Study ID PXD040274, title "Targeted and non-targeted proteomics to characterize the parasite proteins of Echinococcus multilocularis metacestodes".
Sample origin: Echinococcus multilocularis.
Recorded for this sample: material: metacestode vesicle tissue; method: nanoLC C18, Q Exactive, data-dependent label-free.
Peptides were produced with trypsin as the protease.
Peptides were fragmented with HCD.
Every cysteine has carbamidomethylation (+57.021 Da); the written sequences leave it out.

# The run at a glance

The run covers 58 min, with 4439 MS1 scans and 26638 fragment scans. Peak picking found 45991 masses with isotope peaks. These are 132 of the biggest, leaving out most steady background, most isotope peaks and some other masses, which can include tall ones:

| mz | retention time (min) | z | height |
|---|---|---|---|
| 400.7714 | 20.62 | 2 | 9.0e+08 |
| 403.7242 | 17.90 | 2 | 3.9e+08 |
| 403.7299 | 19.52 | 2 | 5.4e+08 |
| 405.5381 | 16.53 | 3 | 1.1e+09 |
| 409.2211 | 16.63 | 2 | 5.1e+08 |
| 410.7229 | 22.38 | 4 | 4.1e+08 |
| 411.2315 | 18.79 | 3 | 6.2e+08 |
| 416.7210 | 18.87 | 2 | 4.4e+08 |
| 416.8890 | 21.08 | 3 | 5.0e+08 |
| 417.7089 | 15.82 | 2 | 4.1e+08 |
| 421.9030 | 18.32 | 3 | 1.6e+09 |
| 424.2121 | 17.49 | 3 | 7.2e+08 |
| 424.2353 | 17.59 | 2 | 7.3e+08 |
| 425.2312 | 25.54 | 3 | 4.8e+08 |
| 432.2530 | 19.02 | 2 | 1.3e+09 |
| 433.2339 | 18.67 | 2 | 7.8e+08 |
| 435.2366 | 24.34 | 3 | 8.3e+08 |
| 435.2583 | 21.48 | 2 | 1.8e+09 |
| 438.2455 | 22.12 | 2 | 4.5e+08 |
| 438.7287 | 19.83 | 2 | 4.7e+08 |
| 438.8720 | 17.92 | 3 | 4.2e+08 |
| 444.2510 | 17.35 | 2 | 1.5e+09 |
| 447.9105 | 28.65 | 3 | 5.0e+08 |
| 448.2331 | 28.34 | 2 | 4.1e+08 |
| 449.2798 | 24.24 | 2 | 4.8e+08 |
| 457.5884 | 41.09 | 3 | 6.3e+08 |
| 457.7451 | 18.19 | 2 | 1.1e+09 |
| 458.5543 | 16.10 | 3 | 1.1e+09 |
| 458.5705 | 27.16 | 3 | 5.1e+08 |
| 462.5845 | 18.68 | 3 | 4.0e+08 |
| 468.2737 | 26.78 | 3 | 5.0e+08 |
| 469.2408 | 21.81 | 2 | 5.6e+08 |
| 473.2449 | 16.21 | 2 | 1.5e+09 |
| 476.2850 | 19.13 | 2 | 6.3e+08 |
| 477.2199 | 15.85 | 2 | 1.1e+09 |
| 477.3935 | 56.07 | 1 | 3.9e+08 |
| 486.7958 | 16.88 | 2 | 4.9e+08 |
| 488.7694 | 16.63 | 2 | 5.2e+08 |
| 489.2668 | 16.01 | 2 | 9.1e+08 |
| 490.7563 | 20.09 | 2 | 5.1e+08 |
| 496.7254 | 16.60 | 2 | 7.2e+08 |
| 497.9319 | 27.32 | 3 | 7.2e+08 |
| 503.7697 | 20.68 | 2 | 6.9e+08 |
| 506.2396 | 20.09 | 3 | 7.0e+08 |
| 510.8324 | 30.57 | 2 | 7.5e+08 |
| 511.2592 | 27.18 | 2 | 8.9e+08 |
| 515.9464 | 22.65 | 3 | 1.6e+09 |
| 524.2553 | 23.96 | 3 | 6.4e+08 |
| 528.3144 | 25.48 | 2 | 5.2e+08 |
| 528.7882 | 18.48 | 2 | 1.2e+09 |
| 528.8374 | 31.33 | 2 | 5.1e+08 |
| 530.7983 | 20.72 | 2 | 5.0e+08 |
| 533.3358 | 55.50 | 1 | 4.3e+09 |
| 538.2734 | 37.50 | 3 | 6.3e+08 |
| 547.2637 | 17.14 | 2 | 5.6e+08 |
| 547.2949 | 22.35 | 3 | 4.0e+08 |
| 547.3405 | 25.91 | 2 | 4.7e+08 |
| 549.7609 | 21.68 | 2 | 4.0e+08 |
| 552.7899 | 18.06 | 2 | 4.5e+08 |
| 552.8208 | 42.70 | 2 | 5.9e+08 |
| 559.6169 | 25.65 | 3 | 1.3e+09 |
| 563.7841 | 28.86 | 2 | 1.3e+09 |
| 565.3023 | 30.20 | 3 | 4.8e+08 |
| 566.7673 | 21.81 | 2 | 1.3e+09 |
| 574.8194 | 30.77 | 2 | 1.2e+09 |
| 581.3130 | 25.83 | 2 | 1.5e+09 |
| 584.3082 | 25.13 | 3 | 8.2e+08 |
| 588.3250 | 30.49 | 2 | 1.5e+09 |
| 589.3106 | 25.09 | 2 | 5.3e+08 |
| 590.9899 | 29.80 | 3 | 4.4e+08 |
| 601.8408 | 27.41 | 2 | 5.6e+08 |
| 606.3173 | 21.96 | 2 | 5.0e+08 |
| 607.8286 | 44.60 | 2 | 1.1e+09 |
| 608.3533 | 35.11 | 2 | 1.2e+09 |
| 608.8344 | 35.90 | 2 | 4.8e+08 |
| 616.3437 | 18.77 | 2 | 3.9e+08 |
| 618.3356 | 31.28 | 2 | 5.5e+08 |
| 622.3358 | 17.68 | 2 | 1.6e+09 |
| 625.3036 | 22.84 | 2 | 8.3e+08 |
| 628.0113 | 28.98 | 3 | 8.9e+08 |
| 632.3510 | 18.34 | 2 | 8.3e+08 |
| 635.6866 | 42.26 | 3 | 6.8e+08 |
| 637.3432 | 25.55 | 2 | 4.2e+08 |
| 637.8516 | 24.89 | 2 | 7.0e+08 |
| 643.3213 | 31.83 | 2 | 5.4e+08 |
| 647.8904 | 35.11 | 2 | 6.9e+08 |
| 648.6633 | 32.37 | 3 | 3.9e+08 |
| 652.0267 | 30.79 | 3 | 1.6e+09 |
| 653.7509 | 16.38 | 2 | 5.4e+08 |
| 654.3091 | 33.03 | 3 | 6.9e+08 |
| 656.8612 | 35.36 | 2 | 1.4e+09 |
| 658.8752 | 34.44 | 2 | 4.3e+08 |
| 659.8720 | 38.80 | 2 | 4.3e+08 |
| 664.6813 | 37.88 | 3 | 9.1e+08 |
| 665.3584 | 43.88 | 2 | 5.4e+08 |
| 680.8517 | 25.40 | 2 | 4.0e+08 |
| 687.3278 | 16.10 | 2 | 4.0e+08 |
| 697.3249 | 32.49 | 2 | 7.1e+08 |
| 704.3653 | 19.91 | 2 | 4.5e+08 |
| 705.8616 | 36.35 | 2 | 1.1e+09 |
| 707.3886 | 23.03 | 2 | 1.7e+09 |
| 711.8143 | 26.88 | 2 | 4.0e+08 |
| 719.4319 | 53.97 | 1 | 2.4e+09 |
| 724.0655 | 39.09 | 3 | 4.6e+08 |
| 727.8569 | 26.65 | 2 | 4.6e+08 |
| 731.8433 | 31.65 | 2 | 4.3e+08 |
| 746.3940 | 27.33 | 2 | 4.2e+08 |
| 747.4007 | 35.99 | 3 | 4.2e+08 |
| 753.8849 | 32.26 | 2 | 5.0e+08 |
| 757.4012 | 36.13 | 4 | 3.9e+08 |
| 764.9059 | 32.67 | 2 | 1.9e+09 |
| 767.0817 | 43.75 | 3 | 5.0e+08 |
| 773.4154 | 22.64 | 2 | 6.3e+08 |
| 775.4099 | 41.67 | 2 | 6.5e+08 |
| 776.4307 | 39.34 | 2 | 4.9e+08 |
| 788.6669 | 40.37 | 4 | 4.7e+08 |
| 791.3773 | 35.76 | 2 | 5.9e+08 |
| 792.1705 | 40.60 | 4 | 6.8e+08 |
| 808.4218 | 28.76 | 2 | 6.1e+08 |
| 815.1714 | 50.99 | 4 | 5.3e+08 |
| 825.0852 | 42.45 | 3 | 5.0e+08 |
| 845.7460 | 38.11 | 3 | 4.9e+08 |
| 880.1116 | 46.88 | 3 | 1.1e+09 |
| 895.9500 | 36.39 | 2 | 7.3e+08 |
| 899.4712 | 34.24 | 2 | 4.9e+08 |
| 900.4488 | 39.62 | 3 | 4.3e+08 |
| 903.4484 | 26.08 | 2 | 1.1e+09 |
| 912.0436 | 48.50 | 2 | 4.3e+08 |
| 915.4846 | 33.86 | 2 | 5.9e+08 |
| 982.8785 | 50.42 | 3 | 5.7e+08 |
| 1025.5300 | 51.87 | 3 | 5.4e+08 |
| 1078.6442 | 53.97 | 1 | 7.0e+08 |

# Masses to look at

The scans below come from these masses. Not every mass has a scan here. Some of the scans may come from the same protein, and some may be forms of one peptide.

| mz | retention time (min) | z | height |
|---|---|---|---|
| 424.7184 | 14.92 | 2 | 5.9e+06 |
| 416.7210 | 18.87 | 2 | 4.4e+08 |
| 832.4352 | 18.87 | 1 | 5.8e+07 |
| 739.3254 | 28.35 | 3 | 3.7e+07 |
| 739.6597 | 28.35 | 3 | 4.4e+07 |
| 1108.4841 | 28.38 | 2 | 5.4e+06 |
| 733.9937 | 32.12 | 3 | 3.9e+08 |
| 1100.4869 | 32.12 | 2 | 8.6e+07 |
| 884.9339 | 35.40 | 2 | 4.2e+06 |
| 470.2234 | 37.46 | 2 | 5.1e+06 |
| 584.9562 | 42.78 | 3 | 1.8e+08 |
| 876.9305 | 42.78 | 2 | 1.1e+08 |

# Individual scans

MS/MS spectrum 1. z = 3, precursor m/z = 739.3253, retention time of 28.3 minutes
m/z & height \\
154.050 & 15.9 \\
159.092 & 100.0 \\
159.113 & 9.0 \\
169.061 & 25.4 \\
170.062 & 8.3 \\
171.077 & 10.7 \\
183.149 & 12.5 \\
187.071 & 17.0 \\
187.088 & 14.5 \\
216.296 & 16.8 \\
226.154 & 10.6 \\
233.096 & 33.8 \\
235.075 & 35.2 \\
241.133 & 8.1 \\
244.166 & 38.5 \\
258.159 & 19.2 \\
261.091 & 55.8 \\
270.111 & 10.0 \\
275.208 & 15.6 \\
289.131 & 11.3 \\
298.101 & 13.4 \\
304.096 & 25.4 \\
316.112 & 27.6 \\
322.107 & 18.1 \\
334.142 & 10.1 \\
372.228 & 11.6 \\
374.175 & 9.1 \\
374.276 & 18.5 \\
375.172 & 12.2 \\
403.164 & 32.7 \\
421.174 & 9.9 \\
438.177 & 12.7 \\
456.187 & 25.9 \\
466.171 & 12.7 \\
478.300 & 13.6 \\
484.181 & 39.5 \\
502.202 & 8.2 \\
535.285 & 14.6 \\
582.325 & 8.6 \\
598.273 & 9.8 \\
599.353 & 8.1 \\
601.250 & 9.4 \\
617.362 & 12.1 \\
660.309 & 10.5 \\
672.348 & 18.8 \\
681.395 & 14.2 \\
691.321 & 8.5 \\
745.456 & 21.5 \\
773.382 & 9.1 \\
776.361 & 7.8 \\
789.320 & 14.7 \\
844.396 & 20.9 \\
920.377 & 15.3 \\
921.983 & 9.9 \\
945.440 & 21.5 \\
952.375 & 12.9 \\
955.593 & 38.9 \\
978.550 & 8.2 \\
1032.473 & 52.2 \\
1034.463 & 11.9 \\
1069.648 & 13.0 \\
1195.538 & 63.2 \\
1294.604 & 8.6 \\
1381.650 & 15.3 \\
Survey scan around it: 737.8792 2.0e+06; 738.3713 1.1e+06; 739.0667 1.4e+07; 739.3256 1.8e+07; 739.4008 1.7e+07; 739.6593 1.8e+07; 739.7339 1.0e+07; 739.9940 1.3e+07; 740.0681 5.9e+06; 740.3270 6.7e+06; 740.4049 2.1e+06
Shortlist:
1. EGEWVSM[+15.9949]SVYSTGDHYGAPK | 0.99
Assigned peaks: 244.17 (y2), 372.23 (y4), 535.29 (y5), 672.35 (y6), 844.40 (y8), 945.44 (y9), 1032.47 (y10), 1195.54 (y11), 598.27 (y11(2+)), 1294.60 (y12), 1381.65 (y13), 691.32 (y13(2+)), 187.07 (b2), 316.11 (b3), 502.20 (b4), 226.15 (y2-18), 169.06 (b2-18), 298.10 (b3-18), 484.18 (b4-18), 235.08 (internal SM[+15.9949]), 304.10 (internal SM[+15.9949]S-18), 322.11 (internal SM[+15.9949]S), 334.14 (internal VSM[+15.9949]), 421.17 (internal VSM[+15.9949]S), 159.09 (W immonium)

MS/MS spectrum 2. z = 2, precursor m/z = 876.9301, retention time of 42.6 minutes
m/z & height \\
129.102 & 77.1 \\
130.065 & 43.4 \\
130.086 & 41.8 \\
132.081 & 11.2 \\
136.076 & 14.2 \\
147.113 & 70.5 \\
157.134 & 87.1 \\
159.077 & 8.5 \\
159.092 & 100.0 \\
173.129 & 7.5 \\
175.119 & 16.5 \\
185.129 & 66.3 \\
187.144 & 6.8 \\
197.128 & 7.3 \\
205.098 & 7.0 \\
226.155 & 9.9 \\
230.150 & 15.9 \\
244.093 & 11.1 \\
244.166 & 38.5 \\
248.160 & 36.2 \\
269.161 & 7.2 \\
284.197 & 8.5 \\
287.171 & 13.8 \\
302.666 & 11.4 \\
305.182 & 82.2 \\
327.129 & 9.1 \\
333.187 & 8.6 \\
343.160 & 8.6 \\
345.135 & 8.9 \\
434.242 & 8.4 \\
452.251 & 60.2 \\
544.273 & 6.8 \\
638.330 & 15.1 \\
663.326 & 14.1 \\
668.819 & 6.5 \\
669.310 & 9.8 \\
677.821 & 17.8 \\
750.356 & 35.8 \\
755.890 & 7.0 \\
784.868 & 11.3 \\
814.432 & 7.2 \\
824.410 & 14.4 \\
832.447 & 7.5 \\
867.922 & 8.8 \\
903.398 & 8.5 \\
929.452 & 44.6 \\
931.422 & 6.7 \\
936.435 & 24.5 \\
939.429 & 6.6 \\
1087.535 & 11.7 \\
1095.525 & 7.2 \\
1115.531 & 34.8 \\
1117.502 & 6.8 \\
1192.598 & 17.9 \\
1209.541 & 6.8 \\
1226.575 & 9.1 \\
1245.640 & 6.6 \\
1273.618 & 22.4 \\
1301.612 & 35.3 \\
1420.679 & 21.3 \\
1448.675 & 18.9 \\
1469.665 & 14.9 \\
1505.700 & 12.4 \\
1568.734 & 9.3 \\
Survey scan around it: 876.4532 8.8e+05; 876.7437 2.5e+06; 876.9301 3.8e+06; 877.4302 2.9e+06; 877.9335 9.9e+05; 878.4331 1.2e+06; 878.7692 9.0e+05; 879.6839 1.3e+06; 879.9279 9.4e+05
Shortlist:
1. AIVDQMRDWWFGTK | 0.99
Assigned peaks: 147.11 (y1), 248.16 (y2), 305.18 (y3), 452.25 (y4), 638.33 (y5), 824.41 (y6), 939.43 (y7), 1226.58 (y9), 677.82 (y10(2+)), 1469.67 (y11), 1568.73 (y12), 784.87 (y12(2+)), 185.13 (b2), 284.20 (b3), 814.43 (b7), 929.45 (b8), 1115.53 (b9), 1301.61 (b10), 1448.68 (b11), 1505.70 (b12), 129.10 (y1-18), 130.09 (y1-17), 230.15 (y2-18), 287.17 (y3-18), 434.24 (y4-18), 1209.54 (y9-17), 668.82 (y10-18(2+)), 669.31 (y10-17(2+)), 157.13 (a2), 1087.54 (a9), 1273.62 (a10), 1420.68 (a11), 867.92 (p-18(2+)), 159.08 (internal GT), 205.10 (internal FG), 244.09 (internal DQ), 343.16 (internal VDQ), 159.09 (W immonium)

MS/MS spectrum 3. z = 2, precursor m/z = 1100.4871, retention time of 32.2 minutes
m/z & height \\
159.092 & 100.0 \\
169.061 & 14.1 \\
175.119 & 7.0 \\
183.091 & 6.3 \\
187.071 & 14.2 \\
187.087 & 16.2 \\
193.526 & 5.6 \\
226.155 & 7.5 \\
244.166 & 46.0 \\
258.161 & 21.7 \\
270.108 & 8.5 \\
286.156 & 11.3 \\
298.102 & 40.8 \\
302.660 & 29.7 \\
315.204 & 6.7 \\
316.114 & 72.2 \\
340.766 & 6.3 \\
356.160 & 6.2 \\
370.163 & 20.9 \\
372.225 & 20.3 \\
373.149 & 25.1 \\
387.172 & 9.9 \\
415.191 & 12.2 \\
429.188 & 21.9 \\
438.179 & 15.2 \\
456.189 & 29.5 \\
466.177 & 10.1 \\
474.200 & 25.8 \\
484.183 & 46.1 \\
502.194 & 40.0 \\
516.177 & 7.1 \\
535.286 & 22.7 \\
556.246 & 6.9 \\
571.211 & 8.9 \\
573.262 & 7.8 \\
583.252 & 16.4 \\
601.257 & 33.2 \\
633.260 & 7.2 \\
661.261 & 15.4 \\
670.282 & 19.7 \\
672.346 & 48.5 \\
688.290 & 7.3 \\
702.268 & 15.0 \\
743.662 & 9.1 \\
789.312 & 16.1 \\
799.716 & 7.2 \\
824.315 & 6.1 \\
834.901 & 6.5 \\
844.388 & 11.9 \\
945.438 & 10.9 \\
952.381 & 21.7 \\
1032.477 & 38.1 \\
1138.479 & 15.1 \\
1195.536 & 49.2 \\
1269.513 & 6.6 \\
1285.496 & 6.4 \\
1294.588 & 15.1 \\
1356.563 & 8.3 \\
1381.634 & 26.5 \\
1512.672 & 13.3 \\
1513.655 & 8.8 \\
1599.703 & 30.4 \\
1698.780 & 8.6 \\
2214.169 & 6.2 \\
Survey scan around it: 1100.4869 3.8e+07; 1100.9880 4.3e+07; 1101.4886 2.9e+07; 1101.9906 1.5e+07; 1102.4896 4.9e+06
Compared with scan 1, this peptide measures about 15.99 Da lighter. Shared peaks include that scan's y5, y6, y8, y9, y10, y11, y12 and y13.
Shortlist:
1. EGEWVSMSVYSTGDHYGAPK | 0.99
Assigned peaks: 244.17 (y2), 315.20 (y3), 372.23 (y4), 535.29 (y5), 672.35 (y6), 844.39 (y8), 945.44 (y9), 1032.48 (y10), 1195.54 (y11), 1294.59 (y12), 1381.63 (y13), 1512.67 (y14), 1599.70 (y15), 1698.78 (y16), 187.07 (b2), 316.11 (b3), 502.19 (b4), 601.26 (b5), 688.29 (b6), 1356.56 (b12), 226.16 (y2-18), 169.06 (b2-18), 298.10 (b3-18), 484.18 (b4-18), 583.25 (b5-18), 670.28 (b6-18), 474.20 (a4), 573.26 (a5), 258.16 (internal WV-28), 286.16 (internal WV), 373.15 (internal GEW), 429.19 (internal HYGA), 159.09 (W immonium)

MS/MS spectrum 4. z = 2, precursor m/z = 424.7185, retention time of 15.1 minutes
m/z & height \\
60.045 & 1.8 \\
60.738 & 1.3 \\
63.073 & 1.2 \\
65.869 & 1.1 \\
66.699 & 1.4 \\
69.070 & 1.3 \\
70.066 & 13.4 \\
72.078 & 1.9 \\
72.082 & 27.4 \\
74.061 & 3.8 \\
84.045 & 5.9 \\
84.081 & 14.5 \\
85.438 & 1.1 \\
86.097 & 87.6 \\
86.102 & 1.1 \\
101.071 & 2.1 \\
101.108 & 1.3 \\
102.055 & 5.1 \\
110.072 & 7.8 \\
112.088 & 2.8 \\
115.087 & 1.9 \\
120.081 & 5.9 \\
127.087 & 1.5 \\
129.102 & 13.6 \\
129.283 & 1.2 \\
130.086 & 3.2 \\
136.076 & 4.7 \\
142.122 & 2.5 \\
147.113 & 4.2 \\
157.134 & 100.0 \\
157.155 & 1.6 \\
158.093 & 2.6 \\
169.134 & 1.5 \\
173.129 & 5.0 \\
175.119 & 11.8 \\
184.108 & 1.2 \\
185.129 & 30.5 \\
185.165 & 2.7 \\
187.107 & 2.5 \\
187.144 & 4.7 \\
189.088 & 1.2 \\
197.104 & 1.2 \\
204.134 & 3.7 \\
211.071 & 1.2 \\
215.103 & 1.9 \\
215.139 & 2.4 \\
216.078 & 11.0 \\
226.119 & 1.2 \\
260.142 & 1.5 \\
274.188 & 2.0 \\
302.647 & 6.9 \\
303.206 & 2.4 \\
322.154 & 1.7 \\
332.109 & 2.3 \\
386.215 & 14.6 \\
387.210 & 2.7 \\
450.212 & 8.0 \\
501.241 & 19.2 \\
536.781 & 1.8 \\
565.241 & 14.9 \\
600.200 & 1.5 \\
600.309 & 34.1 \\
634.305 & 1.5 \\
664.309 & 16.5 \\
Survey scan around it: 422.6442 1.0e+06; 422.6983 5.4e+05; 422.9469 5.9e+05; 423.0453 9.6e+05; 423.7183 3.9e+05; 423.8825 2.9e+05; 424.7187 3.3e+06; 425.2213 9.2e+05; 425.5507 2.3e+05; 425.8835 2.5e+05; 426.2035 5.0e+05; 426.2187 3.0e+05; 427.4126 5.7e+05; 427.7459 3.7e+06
Against scan 2, this peptide measures about 904.42 Da lighter. Shared peaks include scan 2's b2. Moved by the same mass: that scan's y9 to 322.15 (y2 here), y11 to 565.24 (y4 here), y12 to 664.31 (y5 here).
Shortlist:
1. AIVDQM[+15.9949]R | 0.99
Assigned peaks: 175.12 (y1), 322.15 (y2), 450.21 (y3), 565.24 (y4), 664.31 (y5), 185.13 (b2), 158.09 (y1-17), 386.22 (y3-64), 501.24 (y4-64), 600.31 (y5-64), 157.13 (a2), 187.11 (internal VD-28), 215.10 (internal VD), 72.08 (V immonium), 84.05 (Q-17 immonium), 86.10 (L/I immonium), 101.07 (Q immonium), 112.09 (R-17 immonium)

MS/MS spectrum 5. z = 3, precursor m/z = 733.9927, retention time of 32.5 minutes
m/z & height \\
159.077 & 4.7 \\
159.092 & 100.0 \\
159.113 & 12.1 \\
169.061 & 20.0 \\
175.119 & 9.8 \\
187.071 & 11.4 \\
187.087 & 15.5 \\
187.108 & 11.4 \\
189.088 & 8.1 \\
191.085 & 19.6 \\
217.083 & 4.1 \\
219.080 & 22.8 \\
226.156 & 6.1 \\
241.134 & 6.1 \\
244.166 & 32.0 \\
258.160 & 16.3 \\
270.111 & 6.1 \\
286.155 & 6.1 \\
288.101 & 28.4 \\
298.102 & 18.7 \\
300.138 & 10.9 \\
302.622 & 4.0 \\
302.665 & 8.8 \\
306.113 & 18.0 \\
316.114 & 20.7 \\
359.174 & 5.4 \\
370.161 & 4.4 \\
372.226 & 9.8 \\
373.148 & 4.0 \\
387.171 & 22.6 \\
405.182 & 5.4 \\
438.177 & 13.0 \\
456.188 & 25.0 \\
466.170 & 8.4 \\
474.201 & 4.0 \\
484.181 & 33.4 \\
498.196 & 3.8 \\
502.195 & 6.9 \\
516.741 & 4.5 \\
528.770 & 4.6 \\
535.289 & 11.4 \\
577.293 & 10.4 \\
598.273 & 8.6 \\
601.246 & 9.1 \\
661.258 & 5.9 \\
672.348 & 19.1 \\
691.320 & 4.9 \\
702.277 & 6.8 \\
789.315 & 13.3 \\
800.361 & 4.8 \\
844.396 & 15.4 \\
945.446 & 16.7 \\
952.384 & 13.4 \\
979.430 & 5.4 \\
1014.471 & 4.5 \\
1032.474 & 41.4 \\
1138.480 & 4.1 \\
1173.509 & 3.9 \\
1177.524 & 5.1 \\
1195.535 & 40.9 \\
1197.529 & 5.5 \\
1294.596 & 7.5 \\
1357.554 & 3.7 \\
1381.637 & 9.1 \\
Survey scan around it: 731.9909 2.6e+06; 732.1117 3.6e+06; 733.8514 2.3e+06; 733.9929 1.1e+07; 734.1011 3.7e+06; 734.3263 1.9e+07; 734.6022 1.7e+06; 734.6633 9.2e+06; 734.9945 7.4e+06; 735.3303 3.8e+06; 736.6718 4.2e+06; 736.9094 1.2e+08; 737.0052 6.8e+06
Same neutral mass as scan 3, in a different charge state and at about the same time. The peaks in common include that scan's y5, y6, y8, y9, y10, y11, y12 and y13.
Shortlist:
1. EGEWVSMSVYSTGDHYGAPK | 0.99
Assigned peaks: 244.17 (y2), 372.23 (y4), 535.29 (y5), 672.35 (y6), 844.40 (y8), 945.45 (y9), 1032.47 (y10), 516.74 (y10(2+)), 1195.54 (y11), 598.27 (y11(2+)), 1294.60 (y12), 1381.64 (y13), 691.32 (y13(2+)), 800.36 (y15(2+)), 187.07 (b2), 316.11 (b3), 502.20 (b4), 226.16 (y2-18), 1014.47 (y10-18), 1177.52 (y11-18), 169.06 (b2-18), 298.10 (b3-18), 484.18 (b4-18), 159.08 (a2), 474.20 (a4), 159.11 (internal VS-28), 187.11 (internal VS), 189.09 (internal ST), 191.09 (internal SM-28), 219.08 (internal SM), 258.16 (internal WV-28), 286.16 (internal WV), 288.10 (internal SMS-18), 306.11 (internal SMS), 405.18 (internal VSMS), 159.09 (W immonium)

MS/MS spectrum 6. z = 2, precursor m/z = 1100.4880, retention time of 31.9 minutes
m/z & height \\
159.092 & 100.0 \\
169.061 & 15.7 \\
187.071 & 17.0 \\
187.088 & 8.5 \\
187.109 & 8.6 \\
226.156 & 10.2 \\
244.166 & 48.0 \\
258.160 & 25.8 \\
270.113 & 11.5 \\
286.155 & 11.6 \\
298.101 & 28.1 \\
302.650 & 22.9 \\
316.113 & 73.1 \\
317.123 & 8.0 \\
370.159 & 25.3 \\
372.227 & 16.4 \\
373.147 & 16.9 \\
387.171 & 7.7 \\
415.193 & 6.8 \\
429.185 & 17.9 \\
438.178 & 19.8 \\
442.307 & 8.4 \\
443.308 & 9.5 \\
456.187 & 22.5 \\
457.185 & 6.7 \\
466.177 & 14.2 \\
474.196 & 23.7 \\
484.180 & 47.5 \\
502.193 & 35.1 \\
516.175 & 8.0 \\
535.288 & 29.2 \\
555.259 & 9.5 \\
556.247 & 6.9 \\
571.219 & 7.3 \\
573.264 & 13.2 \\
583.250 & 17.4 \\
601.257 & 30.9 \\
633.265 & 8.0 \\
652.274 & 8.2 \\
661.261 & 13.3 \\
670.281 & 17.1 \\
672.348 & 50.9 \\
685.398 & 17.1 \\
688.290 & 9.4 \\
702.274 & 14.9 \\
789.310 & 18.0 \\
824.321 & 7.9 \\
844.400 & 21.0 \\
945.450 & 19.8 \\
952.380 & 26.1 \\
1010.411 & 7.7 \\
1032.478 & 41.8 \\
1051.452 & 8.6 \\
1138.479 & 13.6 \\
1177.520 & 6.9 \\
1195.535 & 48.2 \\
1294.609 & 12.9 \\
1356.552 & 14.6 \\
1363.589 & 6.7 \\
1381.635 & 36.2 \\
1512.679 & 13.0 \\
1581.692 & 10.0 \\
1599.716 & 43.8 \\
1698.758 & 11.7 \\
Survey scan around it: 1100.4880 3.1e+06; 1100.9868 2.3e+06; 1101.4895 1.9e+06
Same precursor as scan 3 and at about the same time. Recurring here: that scan's y9, y10, y11, y12, y13, y14, y15 and y16.
Shortlist:
1. EGEWVSMSVYSTGDHYGAPK | 0.99
Assigned peaks: 244.17 (y2), 372.23 (y4), 535.29 (y5), 672.35 (y6), 844.40 (y8), 945.45 (y9), 1032.48 (y10), 1195.54 (y11), 1294.61 (y12), 1381.64 (y13), 1512.68 (y14), 1599.72 (y15), 1698.76 (y16), 187.07 (b2), 316.11 (b3), 502.19 (b4), 601.26 (b5), 688.29 (b6), 1356.55 (b12), 226.16 (y2-18), 1177.52 (y11-18), 1581.69 (y15-18), 169.06 (b2-18), 298.10 (b3-18), 484.18 (b4-18), 583.25 (b5-18), 670.28 (b6-18), 474.20 (a4), 573.26 (a5), 187.11 (internal VS), 258.16 (internal WV-28), 286.16 (internal WV), 429.19 (internal HYGA), 159.09 (W immonium)

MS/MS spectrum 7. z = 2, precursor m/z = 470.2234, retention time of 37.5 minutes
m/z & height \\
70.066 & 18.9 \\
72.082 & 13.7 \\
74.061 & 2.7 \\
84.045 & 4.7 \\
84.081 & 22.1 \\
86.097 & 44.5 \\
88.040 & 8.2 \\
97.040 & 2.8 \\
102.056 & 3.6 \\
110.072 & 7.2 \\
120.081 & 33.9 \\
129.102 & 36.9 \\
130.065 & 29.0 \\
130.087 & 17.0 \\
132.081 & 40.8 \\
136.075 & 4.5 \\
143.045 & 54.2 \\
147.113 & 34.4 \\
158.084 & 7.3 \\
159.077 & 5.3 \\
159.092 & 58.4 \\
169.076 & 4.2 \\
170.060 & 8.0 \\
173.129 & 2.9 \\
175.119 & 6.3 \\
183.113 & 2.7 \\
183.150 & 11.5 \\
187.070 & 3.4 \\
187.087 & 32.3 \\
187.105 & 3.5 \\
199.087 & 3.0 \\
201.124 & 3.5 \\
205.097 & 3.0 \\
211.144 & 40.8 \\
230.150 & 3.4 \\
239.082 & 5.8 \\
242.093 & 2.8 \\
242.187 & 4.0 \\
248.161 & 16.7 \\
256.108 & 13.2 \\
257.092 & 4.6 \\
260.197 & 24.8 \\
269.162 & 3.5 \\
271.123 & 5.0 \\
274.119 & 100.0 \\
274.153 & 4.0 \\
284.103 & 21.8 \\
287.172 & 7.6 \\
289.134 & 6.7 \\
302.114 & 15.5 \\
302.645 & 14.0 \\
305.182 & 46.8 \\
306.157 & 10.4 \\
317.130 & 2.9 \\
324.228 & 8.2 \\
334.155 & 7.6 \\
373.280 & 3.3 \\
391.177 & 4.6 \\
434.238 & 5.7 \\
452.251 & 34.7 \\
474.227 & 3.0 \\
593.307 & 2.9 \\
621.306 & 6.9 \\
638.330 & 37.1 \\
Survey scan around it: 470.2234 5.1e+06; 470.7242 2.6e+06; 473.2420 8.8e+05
Relative to scan 2, the neutral mass is about 813.41 Da lighter. Recurring here: that scan's y1, y2, y3, y4 and y5. Moved by the same mass: scan 2's b9 to 302.11 (b2 here).
Shortlist:
1. DWWFGTK | 0.99
Assigned peaks: 147.11 (y1), 248.16 (y2), 305.18 (y3), 452.25 (y4), 638.33 (y5), 302.11 (b2), 129.10 (y1-18), 130.09 (y1-17), 230.15 (y2-18), 287.17 (y3-18), 434.24 (y4-18), 621.31 (y5-17), 284.10 (b2-18), 88.04 (a1), 274.12 (a2), 159.08 (internal GT), 205.10 (internal FG), 334.16 (internal WF), 391.18 (internal WFG), 74.06 (T immonium), 84.08 (K-17 immonium), 120.08 (F immonium), 159.09 (W immonium)

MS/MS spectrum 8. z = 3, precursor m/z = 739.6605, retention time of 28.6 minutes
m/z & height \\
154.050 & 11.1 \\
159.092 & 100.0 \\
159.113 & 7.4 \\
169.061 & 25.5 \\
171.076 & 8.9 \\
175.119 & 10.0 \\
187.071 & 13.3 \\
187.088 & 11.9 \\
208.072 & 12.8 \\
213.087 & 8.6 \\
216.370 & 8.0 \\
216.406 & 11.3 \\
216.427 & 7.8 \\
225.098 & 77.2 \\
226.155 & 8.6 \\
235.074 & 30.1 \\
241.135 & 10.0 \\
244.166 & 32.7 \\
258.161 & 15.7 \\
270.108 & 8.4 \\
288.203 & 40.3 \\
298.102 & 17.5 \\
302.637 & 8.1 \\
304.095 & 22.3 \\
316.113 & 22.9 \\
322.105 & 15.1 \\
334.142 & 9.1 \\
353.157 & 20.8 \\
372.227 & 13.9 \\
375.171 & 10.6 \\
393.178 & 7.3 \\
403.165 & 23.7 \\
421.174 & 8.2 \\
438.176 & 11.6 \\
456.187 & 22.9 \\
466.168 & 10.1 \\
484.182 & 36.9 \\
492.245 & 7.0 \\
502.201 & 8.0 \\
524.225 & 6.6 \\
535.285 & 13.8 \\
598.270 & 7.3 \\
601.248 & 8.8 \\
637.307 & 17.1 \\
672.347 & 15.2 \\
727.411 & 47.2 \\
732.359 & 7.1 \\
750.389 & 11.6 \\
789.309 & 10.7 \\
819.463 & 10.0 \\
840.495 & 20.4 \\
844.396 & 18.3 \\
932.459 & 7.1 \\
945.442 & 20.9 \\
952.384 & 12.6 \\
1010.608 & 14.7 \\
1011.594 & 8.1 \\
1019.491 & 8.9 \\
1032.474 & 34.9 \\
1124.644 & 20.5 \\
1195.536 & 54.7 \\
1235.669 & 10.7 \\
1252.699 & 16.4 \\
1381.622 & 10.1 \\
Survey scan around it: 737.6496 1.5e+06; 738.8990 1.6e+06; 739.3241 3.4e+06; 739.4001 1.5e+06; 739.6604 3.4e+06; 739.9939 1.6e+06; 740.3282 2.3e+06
Shortlist:
1. EGEWVSM[+15.9949]SVYSTGDHYGAPK as its M+1 isotope | 0.99
Assigned peaks: 244.17 (y2), 372.23 (y4), 535.29 (y5), 672.35 (y6), 844.40 (y8), 945.44 (y9), 1032.47 (y10), 1195.54 (y11), 598.27 (y11(2+)), 1381.62 (y13), 187.07 (b2), 316.11 (b3), 226.16 (y2-18), 169.06 (b2-18), 298.10 (b3-18), 484.18 (b4-18), 304.10 (internal SM[+15.9949]S-18), 322.11 (internal SM[+15.9949]S), 334.14 (internal VSM[+15.9949]), 421.17 (internal VSM[+15.9949]S), 159.09 (W immonium)

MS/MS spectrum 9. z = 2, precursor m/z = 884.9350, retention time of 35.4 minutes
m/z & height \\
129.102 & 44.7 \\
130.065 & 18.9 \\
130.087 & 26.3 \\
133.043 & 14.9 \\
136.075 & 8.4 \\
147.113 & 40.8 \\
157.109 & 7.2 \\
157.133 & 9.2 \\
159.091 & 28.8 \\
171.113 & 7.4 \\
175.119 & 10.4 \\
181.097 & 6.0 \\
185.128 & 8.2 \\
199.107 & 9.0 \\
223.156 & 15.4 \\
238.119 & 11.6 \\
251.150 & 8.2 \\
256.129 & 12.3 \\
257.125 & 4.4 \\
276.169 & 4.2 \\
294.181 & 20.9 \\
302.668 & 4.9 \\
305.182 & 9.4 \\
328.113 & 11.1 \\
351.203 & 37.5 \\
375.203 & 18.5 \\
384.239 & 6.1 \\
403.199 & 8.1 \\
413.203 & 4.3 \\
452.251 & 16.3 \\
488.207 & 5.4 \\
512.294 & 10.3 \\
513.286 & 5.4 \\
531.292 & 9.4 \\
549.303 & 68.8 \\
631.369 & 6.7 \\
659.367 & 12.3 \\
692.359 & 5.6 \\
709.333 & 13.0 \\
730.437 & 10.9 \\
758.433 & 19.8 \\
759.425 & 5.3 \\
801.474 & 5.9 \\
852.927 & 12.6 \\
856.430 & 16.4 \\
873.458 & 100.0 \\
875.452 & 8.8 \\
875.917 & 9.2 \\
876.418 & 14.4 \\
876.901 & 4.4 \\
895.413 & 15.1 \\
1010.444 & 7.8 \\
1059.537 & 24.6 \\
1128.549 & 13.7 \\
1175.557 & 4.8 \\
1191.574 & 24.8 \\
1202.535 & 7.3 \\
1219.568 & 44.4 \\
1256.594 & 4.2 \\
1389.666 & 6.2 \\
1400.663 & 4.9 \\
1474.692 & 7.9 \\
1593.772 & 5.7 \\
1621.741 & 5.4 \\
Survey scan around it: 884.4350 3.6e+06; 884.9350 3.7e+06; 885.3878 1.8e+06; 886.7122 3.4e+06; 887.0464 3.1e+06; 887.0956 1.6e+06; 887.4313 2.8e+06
Shortlist:
1. RNIQFVDWCPTGFK as its M+1 isotope | 0.90
Assigned peaks: 147.11 (y1), 294.18 (y2), 351.20 (y3), 452.25 (y4), 549.30 (y5), 709.33 (y6), 895.41 (y7), 1010.44 (y8), 384.24 (b3), 512.29 (b4), 659.37 (b5), 758.43 (b6), 873.46 (b7), 1059.54 (b8), 1219.57 (b9), 1474.69 (b12), 129.10 (y1-18), 130.09 (y1-17), 276.17 (y2-18), 531.29 (y5-18), 856.43 (b7-17), 1202.54 (b9-17), 631.37 (a5), 730.44 (a6), 1191.57 (a9), 875.92 (p-17(2+)), 171.11 (internal PT-28), 181.10 (internal PT-18), 199.11 (internal PT), 238.12 (internal PTG-18), 256.13 (internal PTG), 375.20 (internal QFV), 403.20 (internal PTGF), 133.04 (C(cam) immonium), 159.09 (W immonium), 876.42 (p-17(2+) isotope)

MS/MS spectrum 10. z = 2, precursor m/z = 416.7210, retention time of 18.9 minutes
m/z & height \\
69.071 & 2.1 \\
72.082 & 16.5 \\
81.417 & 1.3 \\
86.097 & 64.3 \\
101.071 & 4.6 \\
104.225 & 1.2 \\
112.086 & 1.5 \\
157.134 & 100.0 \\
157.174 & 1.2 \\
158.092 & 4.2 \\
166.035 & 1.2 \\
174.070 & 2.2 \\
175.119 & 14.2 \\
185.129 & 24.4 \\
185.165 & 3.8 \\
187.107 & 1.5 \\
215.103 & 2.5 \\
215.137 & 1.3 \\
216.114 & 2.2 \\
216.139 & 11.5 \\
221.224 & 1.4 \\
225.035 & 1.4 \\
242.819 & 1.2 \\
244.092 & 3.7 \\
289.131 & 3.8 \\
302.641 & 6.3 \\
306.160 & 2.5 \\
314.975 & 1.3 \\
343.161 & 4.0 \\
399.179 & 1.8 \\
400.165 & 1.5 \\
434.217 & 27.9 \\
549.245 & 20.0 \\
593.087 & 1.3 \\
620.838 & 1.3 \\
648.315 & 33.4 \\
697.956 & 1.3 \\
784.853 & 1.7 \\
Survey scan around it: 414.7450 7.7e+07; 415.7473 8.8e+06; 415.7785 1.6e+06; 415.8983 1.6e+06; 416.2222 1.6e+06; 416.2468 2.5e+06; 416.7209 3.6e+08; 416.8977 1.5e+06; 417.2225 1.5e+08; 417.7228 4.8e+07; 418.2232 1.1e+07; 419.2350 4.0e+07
Against scan 4, this peptide measures about 16.00 Da lighter. Shared peaks include scan 4's b2 and y1. Moved by the same mass: that scan's y2 to 306.16, y3 to 434.22, y4 to 549.25, y5 to 648.32.
Shortlist:
1. AIVDQMR | 0.99
Assigned peaks: 175.12 (y1), 306.16 (y2), 434.22 (y3), 549.25 (y4), 648.32 (y5), 185.13 (b2), 158.09 (y1-17), 289.13 (y2-17), 157.13 (a2), 187.11 (internal VD-28), 215.10 (internal VD), 244.09 (internal DQ), 343.16 (internal VDQ), 72.08 (V immonium), 86.10 (L/I immonium), 101.07 (Q immonium), 112.09 (R-17 immonium)

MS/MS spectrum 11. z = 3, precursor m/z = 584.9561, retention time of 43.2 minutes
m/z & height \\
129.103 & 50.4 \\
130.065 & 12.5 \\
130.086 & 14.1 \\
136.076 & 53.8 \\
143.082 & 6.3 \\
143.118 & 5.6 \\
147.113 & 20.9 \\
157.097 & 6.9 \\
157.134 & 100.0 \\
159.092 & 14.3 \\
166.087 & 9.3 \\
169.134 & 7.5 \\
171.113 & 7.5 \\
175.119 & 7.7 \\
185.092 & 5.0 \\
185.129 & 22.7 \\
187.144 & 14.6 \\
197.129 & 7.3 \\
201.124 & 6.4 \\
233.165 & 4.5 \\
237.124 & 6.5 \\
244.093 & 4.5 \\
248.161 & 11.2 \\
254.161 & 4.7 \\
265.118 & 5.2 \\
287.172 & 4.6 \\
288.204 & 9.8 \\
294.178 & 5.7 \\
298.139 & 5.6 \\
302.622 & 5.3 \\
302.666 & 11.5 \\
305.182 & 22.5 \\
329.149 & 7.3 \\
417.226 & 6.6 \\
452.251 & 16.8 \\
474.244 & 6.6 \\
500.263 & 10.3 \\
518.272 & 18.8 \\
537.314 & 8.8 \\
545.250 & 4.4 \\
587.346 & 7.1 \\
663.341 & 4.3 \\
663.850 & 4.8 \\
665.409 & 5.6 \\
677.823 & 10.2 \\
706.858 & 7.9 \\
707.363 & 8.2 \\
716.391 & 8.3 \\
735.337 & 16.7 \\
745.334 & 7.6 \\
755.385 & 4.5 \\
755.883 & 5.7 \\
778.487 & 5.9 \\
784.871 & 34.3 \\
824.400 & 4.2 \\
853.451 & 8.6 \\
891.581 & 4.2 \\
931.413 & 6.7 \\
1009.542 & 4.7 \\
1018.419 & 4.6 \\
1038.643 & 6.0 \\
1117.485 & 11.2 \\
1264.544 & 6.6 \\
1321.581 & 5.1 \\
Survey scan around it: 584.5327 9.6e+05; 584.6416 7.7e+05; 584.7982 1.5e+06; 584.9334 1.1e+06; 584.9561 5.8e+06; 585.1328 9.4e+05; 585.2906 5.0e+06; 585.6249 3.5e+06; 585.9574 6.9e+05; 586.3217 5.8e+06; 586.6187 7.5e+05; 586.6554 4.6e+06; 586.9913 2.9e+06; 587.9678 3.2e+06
The same neutral mass as scan 2, in a different charge state. The peaks in common include scan 2's b2, y1, y2, y3, y4, y10(2+) and y12(2+).
Shortlist:
1. AIVDQMRDWWFGTK | 0.99
Assigned peaks: 147.11 (y1), 248.16 (y2), 305.18 (y3), 452.25 (y4), 677.82 (y10(2+)), 735.34 (y11(2+)), 784.87 (y12(2+)), 185.13 (b2), 129.10 (y1-18), 130.09 (y1-17), 287.17 (y3-18), 157.13 (a2), 159.09 (W immonium)

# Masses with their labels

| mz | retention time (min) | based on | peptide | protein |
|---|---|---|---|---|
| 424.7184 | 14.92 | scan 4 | AIVDQM[+15.9949]R | Malate dehydrogenase, cytoplasmic (A0A068Y451) |
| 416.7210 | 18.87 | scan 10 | AIVDQMR | Malate dehydrogenase, cytoplasmic (A0A068Y451) |
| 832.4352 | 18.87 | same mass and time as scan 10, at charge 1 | AIVDQMR | Malate dehydrogenase, cytoplasmic (A0A068Y451) |
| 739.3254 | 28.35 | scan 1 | EGEWVSM[+15.9949]SVYSTGDHYGAPK | Malate dehydrogenase, cytoplasmic (A0A068Y451) |
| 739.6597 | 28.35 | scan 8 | EGEWVSM[+15.9949]SVYSTGDHYGAPK as its M+1 isotope | Malate dehydrogenase, cytoplasmic (A0A068Y451) |
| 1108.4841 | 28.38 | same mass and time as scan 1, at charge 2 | EGEWVSM[+15.9949]SVYSTGDHYGAPK | Malate dehydrogenase, cytoplasmic (A0A068Y451) |
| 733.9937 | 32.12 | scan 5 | EGEWVSMSVYSTGDHYGAPK | Malate dehydrogenase, cytoplasmic (A0A068Y451) |
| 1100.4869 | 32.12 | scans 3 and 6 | EGEWVSMSVYSTGDHYGAPK | Malate dehydrogenase, cytoplasmic (A0A068Y451) |
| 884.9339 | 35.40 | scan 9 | RNIQFVDWCPTGFK as its M+1 isotope | Tubulin alpha chain (A0A068Y1I2) |
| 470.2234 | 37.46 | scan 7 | DWWFGTK | Malate dehydrogenase, cytoplasmic (A0A068Y451) |
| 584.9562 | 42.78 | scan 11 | AIVDQMRDWWFGTK | Malate dehydrogenase, cytoplasmic (A0A068Y451) |
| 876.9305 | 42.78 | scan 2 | AIVDQMRDWWFGTK | Malate dehydrogenase, cytoplasmic (A0A068Y451) |

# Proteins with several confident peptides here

- Scans 1, 2, 3, 4, 5, 6, 7, 8, 10 and 11: 4 peptides of Malate dehydrogenase, cytoplasmic (EmuJ_000417100, A0A068Y451). These scans cover residues 249-282 of its 332 residues.